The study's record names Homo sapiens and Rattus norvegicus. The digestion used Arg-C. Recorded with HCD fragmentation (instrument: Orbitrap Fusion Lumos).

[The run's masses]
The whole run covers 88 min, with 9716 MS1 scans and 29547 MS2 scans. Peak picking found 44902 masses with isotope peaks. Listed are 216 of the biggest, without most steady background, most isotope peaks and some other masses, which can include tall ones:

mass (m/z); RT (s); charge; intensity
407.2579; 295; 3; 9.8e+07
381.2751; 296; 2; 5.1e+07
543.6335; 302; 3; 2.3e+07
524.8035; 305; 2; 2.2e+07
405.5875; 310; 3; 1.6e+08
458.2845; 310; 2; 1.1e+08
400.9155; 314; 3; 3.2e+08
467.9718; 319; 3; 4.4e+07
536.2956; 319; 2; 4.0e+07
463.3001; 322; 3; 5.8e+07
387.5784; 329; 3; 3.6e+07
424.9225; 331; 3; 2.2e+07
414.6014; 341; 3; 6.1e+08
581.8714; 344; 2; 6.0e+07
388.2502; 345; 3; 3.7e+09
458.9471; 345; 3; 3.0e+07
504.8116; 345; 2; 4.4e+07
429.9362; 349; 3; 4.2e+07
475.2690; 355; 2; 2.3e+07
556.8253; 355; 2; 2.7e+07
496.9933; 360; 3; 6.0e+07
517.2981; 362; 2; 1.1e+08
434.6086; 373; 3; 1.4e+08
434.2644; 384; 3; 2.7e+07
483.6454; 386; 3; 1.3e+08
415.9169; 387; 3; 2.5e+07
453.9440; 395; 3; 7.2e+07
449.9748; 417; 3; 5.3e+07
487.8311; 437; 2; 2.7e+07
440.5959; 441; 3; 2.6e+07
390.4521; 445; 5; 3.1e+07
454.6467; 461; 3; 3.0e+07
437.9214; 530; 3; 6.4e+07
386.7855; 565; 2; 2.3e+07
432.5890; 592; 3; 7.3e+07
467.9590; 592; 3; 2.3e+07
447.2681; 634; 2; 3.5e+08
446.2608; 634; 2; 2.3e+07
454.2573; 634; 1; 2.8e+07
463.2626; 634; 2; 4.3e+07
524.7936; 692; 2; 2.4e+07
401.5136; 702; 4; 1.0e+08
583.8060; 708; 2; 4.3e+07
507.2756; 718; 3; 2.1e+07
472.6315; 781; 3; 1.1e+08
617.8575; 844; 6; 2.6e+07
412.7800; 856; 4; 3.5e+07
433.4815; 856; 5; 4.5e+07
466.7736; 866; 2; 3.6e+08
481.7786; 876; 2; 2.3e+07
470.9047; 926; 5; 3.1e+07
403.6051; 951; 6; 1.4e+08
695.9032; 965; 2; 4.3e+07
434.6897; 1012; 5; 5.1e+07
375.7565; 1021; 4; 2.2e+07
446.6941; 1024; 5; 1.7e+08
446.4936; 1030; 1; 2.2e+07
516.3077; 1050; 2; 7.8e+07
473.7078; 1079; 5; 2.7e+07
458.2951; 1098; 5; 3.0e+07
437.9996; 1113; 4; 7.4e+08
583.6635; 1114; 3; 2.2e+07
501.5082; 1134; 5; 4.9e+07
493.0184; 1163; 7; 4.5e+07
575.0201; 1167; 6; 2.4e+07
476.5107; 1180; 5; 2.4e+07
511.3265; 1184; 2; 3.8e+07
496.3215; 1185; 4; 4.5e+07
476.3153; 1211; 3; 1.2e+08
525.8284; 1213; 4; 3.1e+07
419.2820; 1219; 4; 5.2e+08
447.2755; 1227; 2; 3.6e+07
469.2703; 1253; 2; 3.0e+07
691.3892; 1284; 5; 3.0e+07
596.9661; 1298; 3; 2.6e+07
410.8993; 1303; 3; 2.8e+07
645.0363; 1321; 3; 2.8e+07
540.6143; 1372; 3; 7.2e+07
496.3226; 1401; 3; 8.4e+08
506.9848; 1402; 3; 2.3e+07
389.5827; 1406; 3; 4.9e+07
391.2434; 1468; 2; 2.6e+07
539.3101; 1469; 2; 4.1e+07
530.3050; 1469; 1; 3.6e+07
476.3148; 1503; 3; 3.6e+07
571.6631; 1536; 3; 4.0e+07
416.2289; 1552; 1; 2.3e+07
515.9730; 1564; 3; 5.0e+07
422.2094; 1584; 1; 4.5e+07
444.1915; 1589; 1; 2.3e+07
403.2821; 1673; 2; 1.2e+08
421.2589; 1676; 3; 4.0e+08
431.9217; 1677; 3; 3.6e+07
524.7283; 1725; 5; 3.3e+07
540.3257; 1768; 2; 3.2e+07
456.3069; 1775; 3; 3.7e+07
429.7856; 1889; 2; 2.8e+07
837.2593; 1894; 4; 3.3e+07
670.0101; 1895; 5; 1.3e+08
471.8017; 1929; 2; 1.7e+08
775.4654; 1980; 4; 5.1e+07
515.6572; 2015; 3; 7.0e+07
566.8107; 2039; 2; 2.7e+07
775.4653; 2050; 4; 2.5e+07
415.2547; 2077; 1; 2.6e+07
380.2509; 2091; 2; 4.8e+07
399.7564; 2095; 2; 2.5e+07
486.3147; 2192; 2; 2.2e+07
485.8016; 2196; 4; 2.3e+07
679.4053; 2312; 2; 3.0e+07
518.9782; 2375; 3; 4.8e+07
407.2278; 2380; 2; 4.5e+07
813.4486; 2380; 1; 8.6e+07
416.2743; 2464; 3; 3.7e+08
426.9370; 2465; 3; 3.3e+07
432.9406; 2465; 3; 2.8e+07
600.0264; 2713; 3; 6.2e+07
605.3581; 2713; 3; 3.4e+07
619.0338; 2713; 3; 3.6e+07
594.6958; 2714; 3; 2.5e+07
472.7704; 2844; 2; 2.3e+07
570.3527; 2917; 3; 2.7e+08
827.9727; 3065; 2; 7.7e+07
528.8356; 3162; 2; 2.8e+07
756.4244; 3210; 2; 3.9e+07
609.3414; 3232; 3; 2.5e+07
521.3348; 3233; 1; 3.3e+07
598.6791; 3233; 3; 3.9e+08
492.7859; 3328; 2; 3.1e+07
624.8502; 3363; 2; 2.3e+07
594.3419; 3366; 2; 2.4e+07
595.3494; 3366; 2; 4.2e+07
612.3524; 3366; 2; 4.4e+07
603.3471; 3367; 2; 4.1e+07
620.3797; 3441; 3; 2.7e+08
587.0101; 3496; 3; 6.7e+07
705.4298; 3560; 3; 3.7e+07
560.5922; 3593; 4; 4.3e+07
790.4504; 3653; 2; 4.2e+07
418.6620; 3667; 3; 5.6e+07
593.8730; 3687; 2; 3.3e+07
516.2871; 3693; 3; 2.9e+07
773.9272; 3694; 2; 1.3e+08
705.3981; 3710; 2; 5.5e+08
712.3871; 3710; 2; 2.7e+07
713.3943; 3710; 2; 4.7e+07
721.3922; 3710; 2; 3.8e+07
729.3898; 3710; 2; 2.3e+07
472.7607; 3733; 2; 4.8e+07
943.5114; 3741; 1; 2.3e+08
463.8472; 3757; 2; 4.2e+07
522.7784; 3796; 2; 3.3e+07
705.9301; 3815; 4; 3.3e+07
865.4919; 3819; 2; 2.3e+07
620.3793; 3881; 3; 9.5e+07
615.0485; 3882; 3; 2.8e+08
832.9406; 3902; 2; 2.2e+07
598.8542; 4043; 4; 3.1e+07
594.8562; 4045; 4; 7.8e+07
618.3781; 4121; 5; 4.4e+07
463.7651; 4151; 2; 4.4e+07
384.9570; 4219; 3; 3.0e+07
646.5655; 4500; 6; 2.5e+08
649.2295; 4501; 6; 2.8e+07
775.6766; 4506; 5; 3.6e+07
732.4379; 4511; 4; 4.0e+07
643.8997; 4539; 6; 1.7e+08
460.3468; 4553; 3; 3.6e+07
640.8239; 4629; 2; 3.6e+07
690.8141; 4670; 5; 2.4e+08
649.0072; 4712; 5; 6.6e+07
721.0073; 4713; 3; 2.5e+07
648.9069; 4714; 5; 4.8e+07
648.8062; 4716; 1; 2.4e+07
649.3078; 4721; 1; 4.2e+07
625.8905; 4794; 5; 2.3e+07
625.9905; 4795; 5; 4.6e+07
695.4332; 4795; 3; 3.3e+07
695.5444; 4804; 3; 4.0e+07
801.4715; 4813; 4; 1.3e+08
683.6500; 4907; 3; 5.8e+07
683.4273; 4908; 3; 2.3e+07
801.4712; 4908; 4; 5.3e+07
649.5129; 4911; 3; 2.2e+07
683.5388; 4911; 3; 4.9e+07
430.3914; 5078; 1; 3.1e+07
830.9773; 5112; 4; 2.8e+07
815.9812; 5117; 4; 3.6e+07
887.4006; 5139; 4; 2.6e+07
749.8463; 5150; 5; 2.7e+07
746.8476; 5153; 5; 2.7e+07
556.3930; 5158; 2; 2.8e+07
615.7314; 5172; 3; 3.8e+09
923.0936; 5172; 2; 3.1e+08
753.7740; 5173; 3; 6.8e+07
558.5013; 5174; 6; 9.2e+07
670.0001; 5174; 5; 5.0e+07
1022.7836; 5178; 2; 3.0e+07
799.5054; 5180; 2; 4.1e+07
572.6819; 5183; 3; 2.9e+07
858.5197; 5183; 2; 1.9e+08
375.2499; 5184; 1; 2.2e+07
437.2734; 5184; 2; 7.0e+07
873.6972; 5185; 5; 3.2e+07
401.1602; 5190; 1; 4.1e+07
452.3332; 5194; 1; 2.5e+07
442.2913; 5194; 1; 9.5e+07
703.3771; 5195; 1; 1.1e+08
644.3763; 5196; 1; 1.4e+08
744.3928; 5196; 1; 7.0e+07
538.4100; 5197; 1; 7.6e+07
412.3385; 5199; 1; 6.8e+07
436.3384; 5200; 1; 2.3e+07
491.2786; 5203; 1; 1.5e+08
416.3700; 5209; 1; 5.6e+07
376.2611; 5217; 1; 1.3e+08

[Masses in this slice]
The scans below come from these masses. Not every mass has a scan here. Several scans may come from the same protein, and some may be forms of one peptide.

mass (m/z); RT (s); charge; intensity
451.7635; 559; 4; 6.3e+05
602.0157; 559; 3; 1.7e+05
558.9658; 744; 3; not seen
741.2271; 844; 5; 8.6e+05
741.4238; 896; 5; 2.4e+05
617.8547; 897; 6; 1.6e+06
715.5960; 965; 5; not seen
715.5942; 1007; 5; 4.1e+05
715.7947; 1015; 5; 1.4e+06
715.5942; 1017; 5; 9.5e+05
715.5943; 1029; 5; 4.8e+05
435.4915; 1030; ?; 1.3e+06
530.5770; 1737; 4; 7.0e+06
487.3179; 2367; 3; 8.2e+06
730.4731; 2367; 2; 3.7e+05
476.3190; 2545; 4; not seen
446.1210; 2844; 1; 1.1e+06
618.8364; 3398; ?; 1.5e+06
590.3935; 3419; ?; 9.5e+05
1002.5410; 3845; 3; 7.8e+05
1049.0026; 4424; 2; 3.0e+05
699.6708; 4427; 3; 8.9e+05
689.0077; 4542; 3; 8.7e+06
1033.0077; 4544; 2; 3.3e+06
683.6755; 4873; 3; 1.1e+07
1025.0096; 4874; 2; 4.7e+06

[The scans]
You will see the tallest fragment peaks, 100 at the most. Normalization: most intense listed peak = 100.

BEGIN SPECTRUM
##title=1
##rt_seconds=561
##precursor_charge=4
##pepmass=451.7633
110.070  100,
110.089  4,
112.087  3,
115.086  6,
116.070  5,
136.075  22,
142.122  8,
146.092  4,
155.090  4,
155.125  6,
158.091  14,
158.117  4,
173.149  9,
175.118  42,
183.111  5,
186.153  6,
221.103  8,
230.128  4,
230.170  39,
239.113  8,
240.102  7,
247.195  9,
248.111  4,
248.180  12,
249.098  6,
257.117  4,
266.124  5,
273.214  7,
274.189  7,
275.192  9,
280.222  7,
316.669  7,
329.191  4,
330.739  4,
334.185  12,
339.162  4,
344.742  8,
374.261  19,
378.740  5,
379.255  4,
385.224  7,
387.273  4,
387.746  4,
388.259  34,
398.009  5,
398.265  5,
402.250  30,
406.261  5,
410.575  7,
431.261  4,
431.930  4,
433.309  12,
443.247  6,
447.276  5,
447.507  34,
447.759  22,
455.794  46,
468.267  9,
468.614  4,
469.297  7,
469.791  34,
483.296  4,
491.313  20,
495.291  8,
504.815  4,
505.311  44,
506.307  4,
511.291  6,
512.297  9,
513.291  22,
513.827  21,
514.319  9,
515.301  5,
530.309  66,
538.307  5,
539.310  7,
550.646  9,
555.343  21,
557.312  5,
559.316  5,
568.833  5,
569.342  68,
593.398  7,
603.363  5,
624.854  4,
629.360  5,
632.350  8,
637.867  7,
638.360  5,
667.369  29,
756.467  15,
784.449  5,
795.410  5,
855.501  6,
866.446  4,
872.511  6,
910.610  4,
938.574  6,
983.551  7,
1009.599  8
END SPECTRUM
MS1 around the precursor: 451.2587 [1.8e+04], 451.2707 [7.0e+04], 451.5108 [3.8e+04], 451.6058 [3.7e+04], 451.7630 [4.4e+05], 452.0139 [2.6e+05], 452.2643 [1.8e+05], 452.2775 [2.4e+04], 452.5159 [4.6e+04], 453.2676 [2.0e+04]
Shortlist: {"[TMT6plex]-K[TMT6plex]TSYAQHQQVR": 0.99}
Protein: Small ribosomal subunit protein eS1 (RPS3A, P61247, Homo sapiens)
Annotation: 110.07 is immonium H | 112.09 is immonium R-NH3 | 136.08 is immonium Y | 158.09 is y1-NH3+ | 175.12 is y1+ | 230.17 is whole tag | 266.12 is internal QH | 274.19 is y2+ | 334.19 is y5++ | 344.74 is b2++ | 379.26 is b3-H2O++ | 385.22 is y3-NH3+ | 388.26 is b3++ | 402.25 is y3+ | 447.51 is parent-NH3++++ | 447.76 is parent-NH3++++ isotope | 468.27 is b8+++ | 469.79 is b4++ | 505.31 is b5++ | 512.30 is y4-H2O+ | 530.31 is y4+ | 569.34 is b6++ | 629.36 is b7-NH3++ | 637.87 is b7++ | 667.37 is y5+ | 795.41 is y6+ | 866.45 is y7+ | 938.57 is b4+ | 1009.60 is b5+

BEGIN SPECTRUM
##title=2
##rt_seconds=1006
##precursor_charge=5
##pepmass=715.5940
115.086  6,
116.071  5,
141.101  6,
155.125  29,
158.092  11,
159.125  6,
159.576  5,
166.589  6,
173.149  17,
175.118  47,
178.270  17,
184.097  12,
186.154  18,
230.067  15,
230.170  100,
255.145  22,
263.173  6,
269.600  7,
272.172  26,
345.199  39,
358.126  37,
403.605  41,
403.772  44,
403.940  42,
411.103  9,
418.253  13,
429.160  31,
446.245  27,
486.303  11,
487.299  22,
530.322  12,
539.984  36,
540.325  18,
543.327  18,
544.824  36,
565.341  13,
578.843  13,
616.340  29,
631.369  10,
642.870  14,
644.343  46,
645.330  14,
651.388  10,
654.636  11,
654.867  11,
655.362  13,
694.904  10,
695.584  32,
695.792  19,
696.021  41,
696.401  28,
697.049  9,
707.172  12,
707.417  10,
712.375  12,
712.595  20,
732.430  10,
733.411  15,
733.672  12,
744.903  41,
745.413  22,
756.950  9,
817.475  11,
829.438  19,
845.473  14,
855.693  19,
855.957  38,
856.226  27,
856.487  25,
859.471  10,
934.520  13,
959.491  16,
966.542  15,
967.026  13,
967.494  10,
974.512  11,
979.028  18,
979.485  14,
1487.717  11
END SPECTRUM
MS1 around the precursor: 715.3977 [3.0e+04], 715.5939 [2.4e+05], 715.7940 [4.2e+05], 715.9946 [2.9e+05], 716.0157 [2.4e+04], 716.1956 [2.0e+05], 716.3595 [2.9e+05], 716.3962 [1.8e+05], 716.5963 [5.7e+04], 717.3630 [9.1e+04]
Shortlist: {"[TMT6plex]-DTPAK[TMT6plex]NAQK[TMT6plex]SNQN[Deamidated]GK[Succinyl]DSK[TMT6plex]PSSTPR": 0.35, "other": 0.65}
Protein: Nucleophosmin (NPM1, P06748, Homo sapiens), if the peptide is right
Annotation: 158.09 is y1-NH3+ | 175.12 is y1+ | 230.17 is whole tag | 255.15 is y2-NH3+ | 272.17 is y2+ | 345.20 is b1+ | 418.25 is a2+ | 446.25 is b2+ | 486.30 is b5++ | 543.33 is b6++ | 544.82 is y8++ | 578.84 is b7++ | 642.87 is b8++ | 644.34 is y6+ | 744.90 is y11++ | 829.44 is b16+++ | 856.49 is b10-NH3++

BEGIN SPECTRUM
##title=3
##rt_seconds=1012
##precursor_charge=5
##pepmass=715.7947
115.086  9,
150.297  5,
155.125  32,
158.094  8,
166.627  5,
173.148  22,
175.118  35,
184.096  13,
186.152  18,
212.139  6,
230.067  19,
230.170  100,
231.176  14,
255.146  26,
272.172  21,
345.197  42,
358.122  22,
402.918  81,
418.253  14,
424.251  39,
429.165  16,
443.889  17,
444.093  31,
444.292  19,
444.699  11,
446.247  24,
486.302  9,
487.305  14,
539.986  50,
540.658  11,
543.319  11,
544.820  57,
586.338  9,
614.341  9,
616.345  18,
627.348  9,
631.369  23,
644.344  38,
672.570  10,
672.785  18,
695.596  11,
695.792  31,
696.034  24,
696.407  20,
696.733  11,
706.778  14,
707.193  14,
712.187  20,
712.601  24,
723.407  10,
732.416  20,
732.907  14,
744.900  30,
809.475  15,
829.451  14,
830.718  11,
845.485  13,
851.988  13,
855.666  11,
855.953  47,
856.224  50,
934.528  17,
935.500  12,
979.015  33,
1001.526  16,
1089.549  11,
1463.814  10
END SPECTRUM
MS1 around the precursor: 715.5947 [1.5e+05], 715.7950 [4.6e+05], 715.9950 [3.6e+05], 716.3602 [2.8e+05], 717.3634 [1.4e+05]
Shortlist: {"[TMT6plex]-DTPAK[TMT6plex]NAQK[TMT6plex]SNQN[Deamidated]GK[Succinyl]DSK[TMT6plex]PSSTPR via the M+1 peak": 0.30, "[TMT6plex]-DTPAK[TMT6plex]NAQK[TMT6plex]SN[Deamidated]QNGK[Succinyl]DSK[TMT6plex]PSSTPR via the M+1 peak": 0.05, "other": 0.65}
Protein: Nucleophosmin (NPM1, P06748, Homo sapiens), if the peptide is right
Annotation for the leading candidate: 158.09 is y1-NH3+ | 175.12 is y1+ | 230.17 is whole tag | 255.15 is y2-NH3+ | 272.17 is y2+ | 345.20 is b1+ | 418.25 is a2+ | 446.25 is b2+ | 486.30 is b5++ | 543.32 is b6++ | 544.82 is y8++ | 614.34 is b4+ | 644.34 is y6+ | 712.19 is parent-NH3^5 | 744.90 is y11++ | 829.45 is b16+++

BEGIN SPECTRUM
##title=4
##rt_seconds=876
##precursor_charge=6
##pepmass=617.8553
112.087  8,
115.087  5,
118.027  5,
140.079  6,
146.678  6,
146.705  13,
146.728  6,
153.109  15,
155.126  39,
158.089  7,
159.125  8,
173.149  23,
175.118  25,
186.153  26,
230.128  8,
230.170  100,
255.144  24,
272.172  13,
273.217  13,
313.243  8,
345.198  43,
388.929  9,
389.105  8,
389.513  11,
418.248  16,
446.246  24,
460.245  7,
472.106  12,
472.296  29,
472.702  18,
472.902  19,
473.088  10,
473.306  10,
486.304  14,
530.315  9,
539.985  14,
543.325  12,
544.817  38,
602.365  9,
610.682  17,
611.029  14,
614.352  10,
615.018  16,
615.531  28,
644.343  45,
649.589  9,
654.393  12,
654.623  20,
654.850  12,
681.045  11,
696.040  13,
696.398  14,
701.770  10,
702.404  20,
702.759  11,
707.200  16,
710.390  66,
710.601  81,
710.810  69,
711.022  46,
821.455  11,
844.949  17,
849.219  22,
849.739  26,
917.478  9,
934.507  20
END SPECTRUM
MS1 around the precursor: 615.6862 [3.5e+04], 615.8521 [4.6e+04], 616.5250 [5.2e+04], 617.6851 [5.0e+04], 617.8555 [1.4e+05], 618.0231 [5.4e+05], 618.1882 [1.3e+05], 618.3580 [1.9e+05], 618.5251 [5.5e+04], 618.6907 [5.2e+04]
Shortlist: {"[TMT6plex]-DTPAK[TMT6plex]NAQK[TMT6plex]SNQNGK[TMT6plex]DSK[TMT6plex]PSSTPR": 0.90}
Protein: Nucleophosmin (NPM1, P06748, Homo sapiens)
Annotation: 112.09 is immonium R-NH3 | 175.12 is y1+ | 230.17 is whole tag | 255.14 is y2-NH3+ | 272.17 is y2+ | 345.20 is b1+ | 418.25 is a2+ | 446.25 is b2+ | 460.25 is y4+ | 486.30 is b5++ | 530.32 is internal GK[TMT6plex]D | 539.99 is y11+++ | 543.33 is b6++ | 544.82 is y8++ | 615.02 is b11+++ | 644.34 is y6+

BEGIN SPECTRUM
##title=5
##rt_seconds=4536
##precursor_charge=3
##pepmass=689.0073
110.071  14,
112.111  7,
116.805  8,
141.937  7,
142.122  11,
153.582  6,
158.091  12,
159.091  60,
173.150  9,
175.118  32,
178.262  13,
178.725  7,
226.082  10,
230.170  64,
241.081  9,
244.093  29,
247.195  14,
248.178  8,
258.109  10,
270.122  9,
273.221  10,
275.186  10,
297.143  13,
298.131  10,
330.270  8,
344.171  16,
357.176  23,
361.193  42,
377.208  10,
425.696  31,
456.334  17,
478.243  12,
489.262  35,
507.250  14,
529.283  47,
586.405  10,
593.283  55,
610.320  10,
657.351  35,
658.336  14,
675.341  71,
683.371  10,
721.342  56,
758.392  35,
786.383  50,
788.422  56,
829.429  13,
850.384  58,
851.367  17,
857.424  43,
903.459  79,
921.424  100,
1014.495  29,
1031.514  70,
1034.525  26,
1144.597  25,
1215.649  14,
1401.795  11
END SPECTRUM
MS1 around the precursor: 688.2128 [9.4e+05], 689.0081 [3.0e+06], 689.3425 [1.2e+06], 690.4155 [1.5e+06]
Shortlist: {"[TMT6plex]-M[Oxidation]TDQEAIQDLWQWR": 0.99}
Protein: Nucleophosmin (NPM1, P06748, Homo sapiens)
Annotation: 158.09 is y1-NH3+ | 159.09 is immonium W | 175.12 is y1+ | 230.17 is whole tag | 244.09 is internal DQ | 258.11 is internal QE | 344.17 is y2-NH3+ | 357.18 is internal IQD | 377.21 is b1+ | 489.26 is y3+ | 507.25 is y7-H2O++ | 529.28 is b3-CH4SO+ | 593.28 is b3+ | 675.34 is y4+ | 721.34 is b4+ | 786.38 is b5-CH4SO+ | 788.42 is y5+ | 850.38 is b5+ | 857.42 is b6-CH4SO+ | 903.46 is y6+ | 921.42 is b6+ | 1014.50 is y7-NH3+ | 1031.51 is y7+ | 1034.53 is b7+ | 1144.60 is y8+ | 1215.65 is y9+

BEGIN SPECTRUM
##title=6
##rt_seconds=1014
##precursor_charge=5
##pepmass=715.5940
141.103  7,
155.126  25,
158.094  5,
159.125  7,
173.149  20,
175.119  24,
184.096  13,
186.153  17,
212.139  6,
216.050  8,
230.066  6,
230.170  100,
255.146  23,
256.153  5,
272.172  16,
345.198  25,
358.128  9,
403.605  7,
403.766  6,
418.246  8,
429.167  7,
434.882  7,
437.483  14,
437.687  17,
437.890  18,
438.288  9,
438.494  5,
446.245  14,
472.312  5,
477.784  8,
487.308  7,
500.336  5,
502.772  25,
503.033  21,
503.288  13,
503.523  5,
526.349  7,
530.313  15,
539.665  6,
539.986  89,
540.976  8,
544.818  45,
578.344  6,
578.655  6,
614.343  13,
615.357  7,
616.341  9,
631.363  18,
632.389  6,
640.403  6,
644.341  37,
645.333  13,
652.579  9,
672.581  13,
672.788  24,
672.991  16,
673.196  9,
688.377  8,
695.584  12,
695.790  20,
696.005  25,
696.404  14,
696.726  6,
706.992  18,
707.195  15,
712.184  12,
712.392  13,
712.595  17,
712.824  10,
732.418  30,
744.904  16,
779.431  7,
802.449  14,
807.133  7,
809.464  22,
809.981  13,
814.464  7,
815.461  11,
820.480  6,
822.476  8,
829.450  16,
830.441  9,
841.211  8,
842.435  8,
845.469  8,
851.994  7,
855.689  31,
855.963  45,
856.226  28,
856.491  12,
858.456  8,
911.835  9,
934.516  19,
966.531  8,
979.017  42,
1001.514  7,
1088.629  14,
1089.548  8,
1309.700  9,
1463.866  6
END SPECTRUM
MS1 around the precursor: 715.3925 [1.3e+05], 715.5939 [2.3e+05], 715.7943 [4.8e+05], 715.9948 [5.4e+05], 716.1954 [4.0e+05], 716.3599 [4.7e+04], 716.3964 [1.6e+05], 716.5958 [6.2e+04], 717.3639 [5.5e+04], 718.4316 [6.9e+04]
Shortlist: {"[TMT6plex]-DTPAK[Succinyl]NAQK[TMT6plex]SNQN[Deamidated]GK[TMT6plex]DSK[TMT6plex]PSSTPR": 0.30, "other": 0.70}
Protein: Nucleophosmin (NPM1, P06748, Homo sapiens), if the peptide is right
Annotation: 158.09 is y1-NH3+ | 175.12 is y1+ | 230.17 is whole tag | 255.15 is y2-NH3+ | 272.17 is y2+ | 345.20 is b1+ | 418.25 is a2+ | 446.25 is b2+ | 530.31 is internal N[Deamidated]GK[TMT6plex] | 539.99 is y11+++ | 544.82 is y8++ | 614.34 is b4+ | 644.34 is y6+ | 712.18 is parent-NH3^5 | 807.13 is y16+++ | 809.46 is y11++ | 829.45 is b16+++ | 842.44 is b5+ | 858.46 is b17+++ | 979.02 is b13++ | 1088.63 is y8+

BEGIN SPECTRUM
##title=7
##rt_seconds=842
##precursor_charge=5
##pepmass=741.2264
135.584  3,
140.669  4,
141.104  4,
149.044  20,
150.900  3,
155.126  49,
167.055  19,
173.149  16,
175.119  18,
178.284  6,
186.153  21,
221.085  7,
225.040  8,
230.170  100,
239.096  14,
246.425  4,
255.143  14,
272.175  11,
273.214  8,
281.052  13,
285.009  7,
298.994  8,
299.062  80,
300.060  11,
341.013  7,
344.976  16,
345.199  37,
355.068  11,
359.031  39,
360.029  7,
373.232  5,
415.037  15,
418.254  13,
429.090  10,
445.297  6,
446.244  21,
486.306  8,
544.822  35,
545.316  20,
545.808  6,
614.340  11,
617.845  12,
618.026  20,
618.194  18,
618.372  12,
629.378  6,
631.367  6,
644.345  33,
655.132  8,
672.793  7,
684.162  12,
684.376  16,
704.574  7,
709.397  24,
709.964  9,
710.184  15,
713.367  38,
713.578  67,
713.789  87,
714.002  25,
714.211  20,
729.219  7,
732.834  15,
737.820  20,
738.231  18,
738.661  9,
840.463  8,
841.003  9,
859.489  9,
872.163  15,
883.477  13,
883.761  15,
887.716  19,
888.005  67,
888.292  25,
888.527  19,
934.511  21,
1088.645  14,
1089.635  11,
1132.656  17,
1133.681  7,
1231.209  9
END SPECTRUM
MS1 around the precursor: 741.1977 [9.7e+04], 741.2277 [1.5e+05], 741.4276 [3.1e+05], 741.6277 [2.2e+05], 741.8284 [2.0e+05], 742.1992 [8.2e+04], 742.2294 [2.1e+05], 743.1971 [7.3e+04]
Same neutral mass as scan 4, at another charge. The peaks in common include scan 4's b1+, b2+, b5++, y1+, y2+, y6+ and y8++.
Shortlist: {"[TMT6plex]-DTPAK[TMT6plex]NAQK[TMT6plex]SNQNGK[TMT6plex]DSK[TMT6plex]PSSTPR": 0.90}
Protein: Nucleophosmin (NPM1, P06748, Homo sapiens)
Annotation: 175.12 is y1+ | 230.17 is whole tag | 255.14 is y2-NH3+ | 272.18 is y2+ | 345.20 is b1+ | 418.25 is a2+ | 446.24 is b2+ | 486.31 is b5++ | 544.82 is y8++ | 614.34 is b4+ | 644.35 is y6+ | 737.82 is parent-NH3^5 | 872.16 is b16+++ | 1088.65 is y8+

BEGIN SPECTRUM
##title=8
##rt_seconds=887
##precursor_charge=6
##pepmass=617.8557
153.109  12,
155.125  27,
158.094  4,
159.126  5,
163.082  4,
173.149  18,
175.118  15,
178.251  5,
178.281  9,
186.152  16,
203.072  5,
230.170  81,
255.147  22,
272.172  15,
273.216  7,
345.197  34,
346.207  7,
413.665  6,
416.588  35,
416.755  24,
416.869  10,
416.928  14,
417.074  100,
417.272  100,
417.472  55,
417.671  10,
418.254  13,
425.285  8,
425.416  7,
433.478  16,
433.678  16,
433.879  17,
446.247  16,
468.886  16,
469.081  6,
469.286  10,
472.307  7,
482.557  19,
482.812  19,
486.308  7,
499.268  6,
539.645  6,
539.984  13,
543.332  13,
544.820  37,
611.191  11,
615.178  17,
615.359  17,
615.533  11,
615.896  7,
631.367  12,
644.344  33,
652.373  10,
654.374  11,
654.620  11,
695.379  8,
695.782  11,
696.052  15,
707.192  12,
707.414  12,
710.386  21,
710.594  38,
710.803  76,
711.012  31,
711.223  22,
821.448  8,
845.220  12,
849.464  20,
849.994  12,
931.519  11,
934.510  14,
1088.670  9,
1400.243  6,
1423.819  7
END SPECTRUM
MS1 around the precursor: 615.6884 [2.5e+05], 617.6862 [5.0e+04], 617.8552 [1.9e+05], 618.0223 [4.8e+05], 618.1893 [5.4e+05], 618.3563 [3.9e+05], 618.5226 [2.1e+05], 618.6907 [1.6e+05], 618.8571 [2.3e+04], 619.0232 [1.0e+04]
The same precursor as scan 4 and at about the same time. Shared peaks include that scan's b2+, b5++, b6++, y1+, y2+, y6+, y8++ and y11+++.
Shortlist: {"[TMT6plex]-DTPAK[TMT6plex]NAQK[TMT6plex]SNQNGK[TMT6plex]DSK[TMT6plex]PSSTPR": 0.90}
Protein: Nucleophosmin (NPM1, P06748, Homo sapiens)
Annotation: 158.09 is y1-NH3+ | 175.12 is y1+ | 230.17 is whole tag | 255.15 is y2-NH3+ | 272.17 is y2+ | 345.20 is b1+ | 418.25 is a2+ | 446.25 is b2+ | 486.31 is b5++ | 539.98 is y11+++ | 543.33 is b6++ | 544.82 is y8++ | 644.34 is y6+ | 849.46 is y17+++

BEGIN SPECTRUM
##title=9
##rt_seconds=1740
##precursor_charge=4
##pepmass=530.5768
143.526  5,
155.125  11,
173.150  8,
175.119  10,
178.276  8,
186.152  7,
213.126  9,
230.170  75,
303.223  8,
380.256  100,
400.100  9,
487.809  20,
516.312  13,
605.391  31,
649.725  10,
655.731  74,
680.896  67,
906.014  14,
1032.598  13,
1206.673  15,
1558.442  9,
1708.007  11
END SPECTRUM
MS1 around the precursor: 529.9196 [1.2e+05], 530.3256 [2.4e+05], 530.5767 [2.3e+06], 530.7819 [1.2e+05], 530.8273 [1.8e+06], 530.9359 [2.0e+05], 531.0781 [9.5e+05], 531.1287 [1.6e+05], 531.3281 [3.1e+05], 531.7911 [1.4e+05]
Shortlist: {"[TMT6plex]-TQGTK[TMT6plex]IASDGLK[TMT6plex]GR": 0.90}
Protein: Small ribosomal subunit protein eS1 (RPS3A, P61247, Homo sapiens)
Annotation: 175.12 is y1+ | 230.17 is whole tag | 303.22 is a1+ | 380.26 is y5++ | 487.81 is b5++ | 680.90 is b9++ | 1032.60 is y8+

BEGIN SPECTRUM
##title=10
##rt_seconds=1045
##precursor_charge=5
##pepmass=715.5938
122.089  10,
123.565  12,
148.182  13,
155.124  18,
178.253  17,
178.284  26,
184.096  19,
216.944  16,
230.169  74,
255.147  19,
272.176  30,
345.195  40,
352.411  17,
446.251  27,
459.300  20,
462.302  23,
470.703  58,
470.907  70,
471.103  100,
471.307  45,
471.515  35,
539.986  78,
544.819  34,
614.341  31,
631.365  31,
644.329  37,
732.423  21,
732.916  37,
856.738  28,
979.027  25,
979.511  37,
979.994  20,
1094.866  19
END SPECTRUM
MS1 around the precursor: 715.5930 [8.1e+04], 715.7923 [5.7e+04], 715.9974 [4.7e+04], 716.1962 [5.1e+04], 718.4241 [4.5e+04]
Shortlist: {"[TMT6plex]-DTPAK[Succinyl]NAQK[TMT6plex]SNQN[Deamidated]GK[TMT6plex]DSK[TMT6plex]PSSTPR": 0.25, "[TMT6plex]-DTPAK[Succinyl]N[Deamidated]AQK[TMT6plex]SNQNGK[TMT6plex]DSK[TMT6plex]PSSTPR": 0.05, "[TMT6plex]-DTPAK[Succinyl]NAQK[TMT6plex]SN[Deamidated]QNGK[TMT6plex]DSK[TMT6plex]PSSTPR": 0.05, "other": 0.65}
Protein: Nucleophosmin (NPM1, P06748, Homo sapiens), if the peptide is right
Annotation for the leading candidate: 255.15 is y2-NH3+ | 272.18 is y2+ | 345.20 is b1+ | 446.25 is b2+ | 539.99 is y11+++ | 544.82 is y8++ | 614.34 is b4+ | 644.33 is y6+ | 979.03 is y14-H2O++ | 979.51 is y14-NH3++

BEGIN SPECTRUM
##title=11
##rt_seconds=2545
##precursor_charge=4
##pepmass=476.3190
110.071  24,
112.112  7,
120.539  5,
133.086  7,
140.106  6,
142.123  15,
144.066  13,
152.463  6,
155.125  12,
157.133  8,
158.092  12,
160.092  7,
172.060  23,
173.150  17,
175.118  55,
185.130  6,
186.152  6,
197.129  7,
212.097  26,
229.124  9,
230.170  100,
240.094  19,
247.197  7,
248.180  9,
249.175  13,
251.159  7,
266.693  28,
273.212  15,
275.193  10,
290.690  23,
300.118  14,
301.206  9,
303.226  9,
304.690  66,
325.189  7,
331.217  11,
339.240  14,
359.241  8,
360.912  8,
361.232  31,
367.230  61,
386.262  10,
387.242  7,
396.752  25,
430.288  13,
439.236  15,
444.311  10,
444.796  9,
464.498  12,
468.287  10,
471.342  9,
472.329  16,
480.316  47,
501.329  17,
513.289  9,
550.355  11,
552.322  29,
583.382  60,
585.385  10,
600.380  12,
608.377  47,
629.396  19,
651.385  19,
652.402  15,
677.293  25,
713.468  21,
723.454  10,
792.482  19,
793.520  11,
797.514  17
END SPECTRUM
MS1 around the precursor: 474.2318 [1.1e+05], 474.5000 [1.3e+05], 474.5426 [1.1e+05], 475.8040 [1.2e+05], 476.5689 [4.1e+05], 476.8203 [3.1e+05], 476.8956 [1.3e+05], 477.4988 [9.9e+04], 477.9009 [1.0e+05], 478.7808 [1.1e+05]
Shortlist: {"[TMT6plex]-TVAQIK[TMT6plex]ATVK[TMT6plex]R": 0.50, "other": 0.50}
Protein: BPTF-associated chromatin complex component 1 (BACC1, Q8IXM2, Homo sapiens), if the peptide is right
Annotation: 158.09 is y1-NH3+ | 175.12 is y1+ | 230.17 is whole tag | 266.69 is y2++ | 303.23 is a1+ | 331.22 is b1+ | 430.29 is b2+ | 501.33 is b3+ | 550.36 is b6++

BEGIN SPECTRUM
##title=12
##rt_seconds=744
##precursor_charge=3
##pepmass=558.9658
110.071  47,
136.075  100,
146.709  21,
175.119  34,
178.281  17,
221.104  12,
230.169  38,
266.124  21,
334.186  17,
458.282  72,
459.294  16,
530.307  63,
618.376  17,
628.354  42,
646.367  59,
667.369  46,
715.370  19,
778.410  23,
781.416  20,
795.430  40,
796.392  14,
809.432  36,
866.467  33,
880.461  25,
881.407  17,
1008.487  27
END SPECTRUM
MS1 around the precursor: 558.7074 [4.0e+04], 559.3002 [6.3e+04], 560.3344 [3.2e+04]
Against scan 1, the neutral mass is about 129.15 Da lighter. Shared peaks include that scan's y1+, y4+, y5+ and y5++. Shifted by that mass: scan 1's b4+ to 809.43, b5+ to 880.46.
Shortlist: {"[TMT6plex]-K[Succinyl]TSYAQHQQVR": 0.90}
Protein: Small ribosomal subunit protein eS1 (RPS3A, P61247, Homo sapiens)
Annotation: 110.07 is immonium H | 136.08 is immonium Y | 175.12 is y1+ | 334.19 is y5++ | 458.28 is b1+ | 530.31 is y4+ | 618.38 is a3+ | 628.35 is b3-H2O+ | 646.37 is b3+ | 667.37 is y5+ | 778.41 is y6-NH3+ | 795.43 is y6+ | 809.43 is b4+ | 866.47 is y7+ | 880.46 is b5+

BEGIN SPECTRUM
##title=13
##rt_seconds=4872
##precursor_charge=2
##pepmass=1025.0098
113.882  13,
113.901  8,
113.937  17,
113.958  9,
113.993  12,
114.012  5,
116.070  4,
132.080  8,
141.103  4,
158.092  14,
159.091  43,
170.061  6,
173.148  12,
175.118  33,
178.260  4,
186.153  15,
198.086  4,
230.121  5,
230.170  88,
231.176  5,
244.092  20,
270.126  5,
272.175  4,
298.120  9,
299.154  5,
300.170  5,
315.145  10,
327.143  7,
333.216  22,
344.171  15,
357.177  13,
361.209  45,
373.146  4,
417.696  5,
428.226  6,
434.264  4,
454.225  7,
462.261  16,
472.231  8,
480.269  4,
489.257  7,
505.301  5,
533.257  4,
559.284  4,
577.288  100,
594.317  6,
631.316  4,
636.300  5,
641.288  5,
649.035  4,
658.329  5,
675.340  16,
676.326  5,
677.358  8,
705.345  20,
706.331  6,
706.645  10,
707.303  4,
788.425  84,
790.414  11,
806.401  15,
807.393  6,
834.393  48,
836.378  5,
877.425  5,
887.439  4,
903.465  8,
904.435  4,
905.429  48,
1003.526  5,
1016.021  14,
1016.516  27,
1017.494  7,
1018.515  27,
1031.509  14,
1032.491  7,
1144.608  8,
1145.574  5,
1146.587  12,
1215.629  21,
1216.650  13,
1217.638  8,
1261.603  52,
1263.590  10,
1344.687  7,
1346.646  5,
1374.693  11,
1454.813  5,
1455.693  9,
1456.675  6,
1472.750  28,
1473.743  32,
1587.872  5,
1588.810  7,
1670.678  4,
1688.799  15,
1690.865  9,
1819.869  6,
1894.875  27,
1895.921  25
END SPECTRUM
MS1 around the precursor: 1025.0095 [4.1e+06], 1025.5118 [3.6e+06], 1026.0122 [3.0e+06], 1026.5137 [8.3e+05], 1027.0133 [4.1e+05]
Against scan 5, the neutral mass is about 16.00 Da lighter. Shared peaks include scan 5's y1+, y3+, y4+, y5+, y6+, y7+, y8+ and y9+. Shifted by that mass: that scan's b1+ to 361.21, b3+ to 577.29, b4+ to 705.35, b5+ to 834.39, b6+ to 905.43.
Shortlist: {"[TMT6plex]-MTDQEAIQDLWQWR": 0.99}
Protein: Nucleophosmin (NPM1, P06748, Homo sapiens)
Annotation: 158.09 is y1-NH3+ | 159.09 is immonium W | 175.12 is y1+ | 230.17 is whole tag | 244.09 is internal DQ | 272.18 is internal LW-CO | 300.17 is internal LW | 315.15 is internal WQ | 333.22 is a1+ | 344.17 is y2-NH3+ | 357.18 is internal IQD | 361.21 is b1+ | 434.26 is a2+ | 462.26 is b2+ | 472.23 is y3-NH3+ | 489.26 is y3+ | 559.28 is b3-H2O+ | 577.29 is b3+ | 675.34 is y4+ | 677.36 is a4+ | 705.35 is b4+ | 788.43 is y5+ | 806.40 is a5+ | 834.39 is b5+ | 836.38 is y13-NH3++ | 903.47 is y6+ | 905.43 is b6+ | 1016.02 is parent-H2O++ | 1016.52 is parent-NH3++ | 1018.52 is b7+ | 1031.51 is y7+ | 1144.61 is y8+ | 1146.59 is b8+ | 1215.63 is y9+ | 1261.60 is b9+ | 1344.69 is y10+ | 1374.69 is b10+ | 1455.69 is y11-NH3+ | 1472.75 is y11+ | 1473.74 is y11+ isotope | 1688.80 is b12+

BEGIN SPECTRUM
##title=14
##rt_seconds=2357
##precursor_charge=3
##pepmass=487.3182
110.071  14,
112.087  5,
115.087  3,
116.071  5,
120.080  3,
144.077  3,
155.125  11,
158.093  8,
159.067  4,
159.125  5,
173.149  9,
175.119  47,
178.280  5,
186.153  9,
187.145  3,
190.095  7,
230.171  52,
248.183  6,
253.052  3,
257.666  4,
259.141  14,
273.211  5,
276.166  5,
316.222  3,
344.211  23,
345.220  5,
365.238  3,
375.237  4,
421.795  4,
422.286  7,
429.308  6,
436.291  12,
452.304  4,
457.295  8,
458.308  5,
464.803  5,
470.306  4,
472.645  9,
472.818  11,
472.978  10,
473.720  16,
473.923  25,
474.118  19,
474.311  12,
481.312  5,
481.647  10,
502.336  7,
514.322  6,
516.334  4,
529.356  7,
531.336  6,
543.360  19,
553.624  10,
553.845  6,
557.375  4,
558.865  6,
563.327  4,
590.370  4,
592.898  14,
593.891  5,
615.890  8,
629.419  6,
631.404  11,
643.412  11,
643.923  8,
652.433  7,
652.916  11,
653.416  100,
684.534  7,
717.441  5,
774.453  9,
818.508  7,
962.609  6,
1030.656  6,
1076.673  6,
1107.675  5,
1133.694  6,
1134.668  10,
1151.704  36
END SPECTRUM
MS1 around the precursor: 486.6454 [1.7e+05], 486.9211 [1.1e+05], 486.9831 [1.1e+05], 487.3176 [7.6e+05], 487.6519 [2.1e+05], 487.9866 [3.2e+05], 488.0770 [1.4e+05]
Shortlist: {"[TMT6plex]-NIGK[TMT6plex]TLVTR": 0.99}
Protein: Small ribosomal subunit protein eS1 (RPS3A, P61247, Homo sapiens)
Annotation: 112.09 is immonium R-NH3 | 158.09 is y1-NH3+ | 175.12 is y1+ | 230.17 is whole tag | 259.14 is y2-NH3+ | 276.17 is y2+ | 316.22 is a1+ | 344.21 is b1+ | 375.24 is y3+ | 429.31 is a2+ | 436.29 is b4++ | 457.30 is b2+ | 464.80 is y6-H2O++ | 470.31 is y4-H2O+ | 481.31 is parent-H2O+++ | 481.65 is parent-NH3+++ | 502.34 is y7++ | 514.32 is b3+ | 516.33 is internal GK[TMT6plex]T | 543.36 is b6++ | 558.87 is y8++ | 592.90 is b7++ | 629.42 is internal IGK[TMT6plex]T | 643.41 is b8++

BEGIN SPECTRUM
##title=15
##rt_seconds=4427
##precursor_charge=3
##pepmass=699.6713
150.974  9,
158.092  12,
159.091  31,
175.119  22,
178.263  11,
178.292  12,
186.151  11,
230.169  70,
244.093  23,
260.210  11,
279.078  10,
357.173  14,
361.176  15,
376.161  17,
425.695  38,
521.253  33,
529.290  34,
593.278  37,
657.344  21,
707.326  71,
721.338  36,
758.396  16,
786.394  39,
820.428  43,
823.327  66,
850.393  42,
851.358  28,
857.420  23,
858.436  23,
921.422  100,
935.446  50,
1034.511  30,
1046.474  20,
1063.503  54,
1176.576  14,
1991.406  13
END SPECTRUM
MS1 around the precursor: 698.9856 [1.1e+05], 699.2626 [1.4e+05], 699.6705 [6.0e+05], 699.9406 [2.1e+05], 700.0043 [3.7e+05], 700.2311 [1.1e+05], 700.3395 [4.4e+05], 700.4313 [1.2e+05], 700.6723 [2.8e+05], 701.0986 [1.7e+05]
Compared with scan 5, the neutral mass is about 31.99 Da heavier. The peaks in common include that scan's b3+, b4+, b5+, b6+, b7+ and y1+. Moved by the same mass: scan 5's y3+ to 521.25, y4+ to 707.33, y6+ to 935.45, y7+ to 1063.50, y8+ to 1176.58.
Shortlist: {"[TMT6plex]-M[Oxidation]TDQEAIQDLWQW[Dioxidation]R": 0.90}
Protein: Nucleophosmin (NPM1, P06748, Homo sapiens)
Annotation: 158.09 is y1-NH3+ | 159.09 is immonium W | 175.12 is y1+ | 230.17 is whole tag | 244.09 is internal DQ | 376.16 is y2-NH3+ | 521.25 is y3+ | 593.28 is b3+ | 657.34 is b4-CH4SO+ | 707.33 is y4+ | 721.34 is b4+ | 850.39 is b5+ | 857.42 is b6-CH4SO+ | 921.42 is b6+ | 935.45 is y6+ | 1034.51 is b7+ | 1046.47 is y7-NH3+ | 1063.50 is y7+ | 1176.58 is y8+

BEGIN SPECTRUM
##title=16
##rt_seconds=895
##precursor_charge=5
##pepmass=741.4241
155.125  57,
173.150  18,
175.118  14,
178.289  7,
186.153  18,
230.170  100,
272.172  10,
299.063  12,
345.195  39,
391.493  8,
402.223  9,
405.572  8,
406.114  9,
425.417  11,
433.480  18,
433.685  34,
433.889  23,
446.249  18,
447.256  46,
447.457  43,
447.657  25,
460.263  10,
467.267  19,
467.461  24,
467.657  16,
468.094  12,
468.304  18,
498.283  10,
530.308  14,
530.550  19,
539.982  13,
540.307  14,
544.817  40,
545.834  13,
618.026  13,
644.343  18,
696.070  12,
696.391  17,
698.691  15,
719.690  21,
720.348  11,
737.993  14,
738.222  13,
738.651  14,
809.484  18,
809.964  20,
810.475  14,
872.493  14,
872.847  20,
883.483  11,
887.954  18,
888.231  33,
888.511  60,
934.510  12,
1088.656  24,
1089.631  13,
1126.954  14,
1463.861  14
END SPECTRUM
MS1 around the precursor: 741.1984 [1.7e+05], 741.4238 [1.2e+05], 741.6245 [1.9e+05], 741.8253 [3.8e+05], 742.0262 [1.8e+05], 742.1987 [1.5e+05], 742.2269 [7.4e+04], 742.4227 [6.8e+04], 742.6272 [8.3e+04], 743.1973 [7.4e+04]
Against scan 7, this peptide measures about 0.99 Da heavier. The peaks in common include that scan's b1+, b2+, y1+, y2+, y6+ and y8++. Shifted by that mass, divided by the ion's charge: that scan's b16+++ to 872.49.
Shortlist: {"[TMT6plex]-DTPAK[TMT6plex]NAQK[TMT6plex]SNQN[Deamidated]GK[TMT6plex]DSK[TMT6plex]PSSTPR": 0.55, "[TMT6plex]-DTPAK[TMT6plex]NAQK[TMT6plex]SN[Deamidated]QNGK[TMT6plex]DSK[TMT6plex]PSSTPR": 0.10, "[TMT6plex]-DTPAK[TMT6plex]N[Deamidated]AQK[TMT6plex]SNQNGK[TMT6plex]DSK[TMT6plex]PSSTPR": 0.05, "other": 0.30}
Protein: Nucleophosmin (NPM1, P06748, Homo sapiens), if the peptide is right
Annotation for the leading candidate: 175.12 is y1+ | 230.17 is whole tag | 272.17 is y2+ | 345.20 is b1+ | 446.25 is b2+ | 539.98 is y11+++ | 544.82 is y8++ | 644.34 is y6+ | 809.48 is y11++ | 872.49 is b16+++

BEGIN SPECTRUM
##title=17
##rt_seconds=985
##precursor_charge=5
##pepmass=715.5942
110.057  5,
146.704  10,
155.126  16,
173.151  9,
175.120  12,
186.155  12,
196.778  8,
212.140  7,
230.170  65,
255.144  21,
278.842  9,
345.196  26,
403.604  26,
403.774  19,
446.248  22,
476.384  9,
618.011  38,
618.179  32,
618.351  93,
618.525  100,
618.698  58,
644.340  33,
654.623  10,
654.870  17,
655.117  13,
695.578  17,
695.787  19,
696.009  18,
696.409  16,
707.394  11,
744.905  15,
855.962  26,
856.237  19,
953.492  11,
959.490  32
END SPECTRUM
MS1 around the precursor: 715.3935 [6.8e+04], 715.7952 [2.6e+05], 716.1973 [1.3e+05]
Shortlist: {"[TMT6plex]-DTPAK[TMT6plex]NAQK[TMT6plex]SNQN[Deamidated]GK[TMT6plex]DSK[Succinyl]PSSTPR": 0.30, "other": 0.70}
Protein: Nucleophosmin (NPM1, P06748, Homo sapiens), if the peptide is right
Annotation: 175.12 is y1+ | 230.17 is whole tag | 255.14 is y2-NH3+ | 345.20 is b1+ | 446.25 is b2+ | 644.34 is y6+ | 707.39 is y10-H2O++ | 744.91 is y11++ | 959.49 is y8+

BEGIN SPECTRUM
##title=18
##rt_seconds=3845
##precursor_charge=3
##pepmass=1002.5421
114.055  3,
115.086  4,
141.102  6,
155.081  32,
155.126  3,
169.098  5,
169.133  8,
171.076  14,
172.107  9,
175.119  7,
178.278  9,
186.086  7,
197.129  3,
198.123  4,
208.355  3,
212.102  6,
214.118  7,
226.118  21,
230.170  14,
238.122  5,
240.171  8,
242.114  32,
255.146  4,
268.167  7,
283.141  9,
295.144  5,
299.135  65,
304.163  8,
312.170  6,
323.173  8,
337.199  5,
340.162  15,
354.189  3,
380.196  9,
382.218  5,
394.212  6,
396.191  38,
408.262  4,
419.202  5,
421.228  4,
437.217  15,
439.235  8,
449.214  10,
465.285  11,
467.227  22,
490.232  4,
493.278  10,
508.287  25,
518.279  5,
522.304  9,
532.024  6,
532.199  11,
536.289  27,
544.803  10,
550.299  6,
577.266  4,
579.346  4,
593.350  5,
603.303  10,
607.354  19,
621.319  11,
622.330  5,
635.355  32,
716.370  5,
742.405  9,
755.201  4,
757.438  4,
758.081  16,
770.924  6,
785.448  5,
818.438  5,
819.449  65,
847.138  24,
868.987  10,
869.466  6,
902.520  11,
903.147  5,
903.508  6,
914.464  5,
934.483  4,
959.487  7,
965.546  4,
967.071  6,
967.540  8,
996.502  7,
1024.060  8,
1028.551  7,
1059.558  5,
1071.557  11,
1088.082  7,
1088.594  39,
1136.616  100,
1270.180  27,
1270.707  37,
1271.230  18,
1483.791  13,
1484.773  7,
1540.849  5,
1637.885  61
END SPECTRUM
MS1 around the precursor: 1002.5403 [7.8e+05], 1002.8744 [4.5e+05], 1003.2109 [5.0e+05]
Shortlist: {"[Acetyl]-AGAGPAPGLPGAGGPVVPGPGAGIPGK[TMT6plex]SGEER": 0.99}
Protein: RNA-binding protein 42 (RBM42, Q9BTD8, Homo sapiens)
Annotation: 114.06 is b1+ | 141.10 is internal PA-CO | 155.08 is internal GP | 169.10 is internal PA | 169.13 is internal PV-CO | 171.08 is b2+ | 175.12 is y1+ | 186.09 is internal GAG | 197.13 is internal PV | 212.10 is internal GGP | 214.12 is a3+ | 226.12 is internal AGP | 230.17 is whole tag | 242.11 is b3+ | 268.17 is internal PGL | 283.14 is internal GAGP | 299.14 is b4+ | 304.16 is y2+ | 323.17 is internal GPAP | 340.16 is internal PGAGG | 380.20 is internal PGPGA | 396.19 is b5+ | 437.22 is internal PGAGGP | 449.21 is b6-H2O+ | 467.23 is b6+ | 490.23 is y4+ | 493.28 is internal PGLPGA | 536.29 is y8-NH3++ | 544.80 is y8++ | 577.27 is y5+ | 716.37 is b9-H2O+ | 742.41 is y13++ | 770.92 is y14++ | 819.45 is y15++ | 868.99 is y16++ | 959.49 is b12+ | 1024.06 is y20++ | 1059.56 is y21++ | 1071.56 is y8-NH3+ | 1088.08 is y22++ | 1088.59 is y8+ | 1136.62 is y23++ | 1270.18 is y26++ | 1483.79 is y13+ | 1540.85 is y14+ | 1637.89 is y15+

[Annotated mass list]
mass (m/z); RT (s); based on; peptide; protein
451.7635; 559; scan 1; [TMT6plex]-K[TMT6plex]TSYAQHQQVR; RPS3A
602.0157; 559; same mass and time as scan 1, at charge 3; [TMT6plex]-K[TMT6plex]TSYAQHQQVR; RPS3A
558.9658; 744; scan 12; [TMT6plex]-K[Succinyl]TSYAQHQQVR; RPS3A
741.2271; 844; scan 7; [TMT6plex]-DTPAK[TMT6plex]NAQK[TMT6plex]SNQNGK[TMT6plex]DSK[TMT6plex]PSSTPR; NPM1
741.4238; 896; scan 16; [TMT6plex]-DTPAK[TMT6plex]NAQK[TMT6plex]SNQN[Deamidated]GK[TMT6plex]DSK[TMT6plex]PSSTPR (uncertain); NPM1, if the peptide is right
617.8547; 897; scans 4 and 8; [TMT6plex]-DTPAK[TMT6plex]NAQK[TMT6plex]SNQNGK[TMT6plex]DSK[TMT6plex]PSSTPR; NPM1
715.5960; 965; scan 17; [TMT6plex]-DTPAK[TMT6plex]NAQK[TMT6plex]SNQN[Deamidated]GK[TMT6plex]DSK[Succinyl]PSSTPR (only a guess); NPM1, if the peptide is right
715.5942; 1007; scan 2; [TMT6plex]-DTPAK[TMT6plex]NAQK[TMT6plex]SNQN[Deamidated]GK[Succinyl]DSK[TMT6plex]PSSTPR (only a guess); NPM1, if the peptide is right
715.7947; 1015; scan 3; [TMT6plex]-DTPAK[TMT6plex]NAQK[TMT6plex]SNQN[Deamidated]GK[Succinyl]DSK[TMT6plex]PSSTPR via the M+1 peak (only a guess); NPM1, if the peptide is right
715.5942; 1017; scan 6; [TMT6plex]-DTPAK[Succinyl]NAQK[TMT6plex]SNQN[Deamidated]GK[TMT6plex]DSK[TMT6plex]PSSTPR (only a guess); NPM1, if the peptide is right
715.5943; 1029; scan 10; [TMT6plex]-DTPAK[Succinyl]NAQK[TMT6plex]SNQN[Deamidated]GK[TMT6plex]DSK[TMT6plex]PSSTPR (only a guess); NPM1, if the peptide is right
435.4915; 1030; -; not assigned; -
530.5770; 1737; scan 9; [TMT6plex]-TQGTK[TMT6plex]IASDGLK[TMT6plex]GR; RPS3A
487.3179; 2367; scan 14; [TMT6plex]-NIGK[TMT6plex]TLVTR; RPS3A
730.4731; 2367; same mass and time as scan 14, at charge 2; [TMT6plex]-NIGK[TMT6plex]TLVTR; RPS3A
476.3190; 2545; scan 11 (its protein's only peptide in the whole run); [TMT6plex]-TVAQIK[TMT6plex]ATVK[TMT6plex]R (uncertain); BACC1, if the peptide is right (rests on one peptide)
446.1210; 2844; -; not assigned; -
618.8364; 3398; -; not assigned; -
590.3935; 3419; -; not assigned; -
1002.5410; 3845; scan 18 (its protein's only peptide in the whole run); [Acetyl]-AGAGPAPGLPGAGGPVVPGPGAGIPGK[TMT6plex]SGEER; RBM42 (rests on one peptide)
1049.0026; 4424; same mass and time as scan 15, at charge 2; [TMT6plex]-M[Oxidation]TDQEAIQDLWQW[Dioxidation]R; NPM1
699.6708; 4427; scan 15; [TMT6plex]-M[Oxidation]TDQEAIQDLWQW[Dioxidation]R; NPM1
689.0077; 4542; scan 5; [TMT6plex]-M[Oxidation]TDQEAIQDLWQWR; NPM1
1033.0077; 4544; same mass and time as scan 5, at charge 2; [TMT6plex]-M[Oxidation]TDQEAIQDLWQWR; NPM1
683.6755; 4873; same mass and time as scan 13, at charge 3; [TMT6plex]-MTDQEAIQDLWQWR; NPM1
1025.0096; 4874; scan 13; [TMT6plex]-MTDQEAIQDLWQWR; NPM1

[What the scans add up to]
- Scans 1, 9, 12 and 14: 3 peptides of Small ribosomal subunit protein eS1 (RPS3A, P61247, Homo sapiens). These scans cover residues 43-65 and 152-162 of its 264 residues.
- Scans 4, 5, 7, 8, 13 and 15: 2 peptides of Nucleophosmin (NPM1, P06748, Homo sapiens). These scans cover residues 198-221 and 278-291 of its 294 residues. Scans 2, 3, 6, 10, 16 and 17 may belong here too.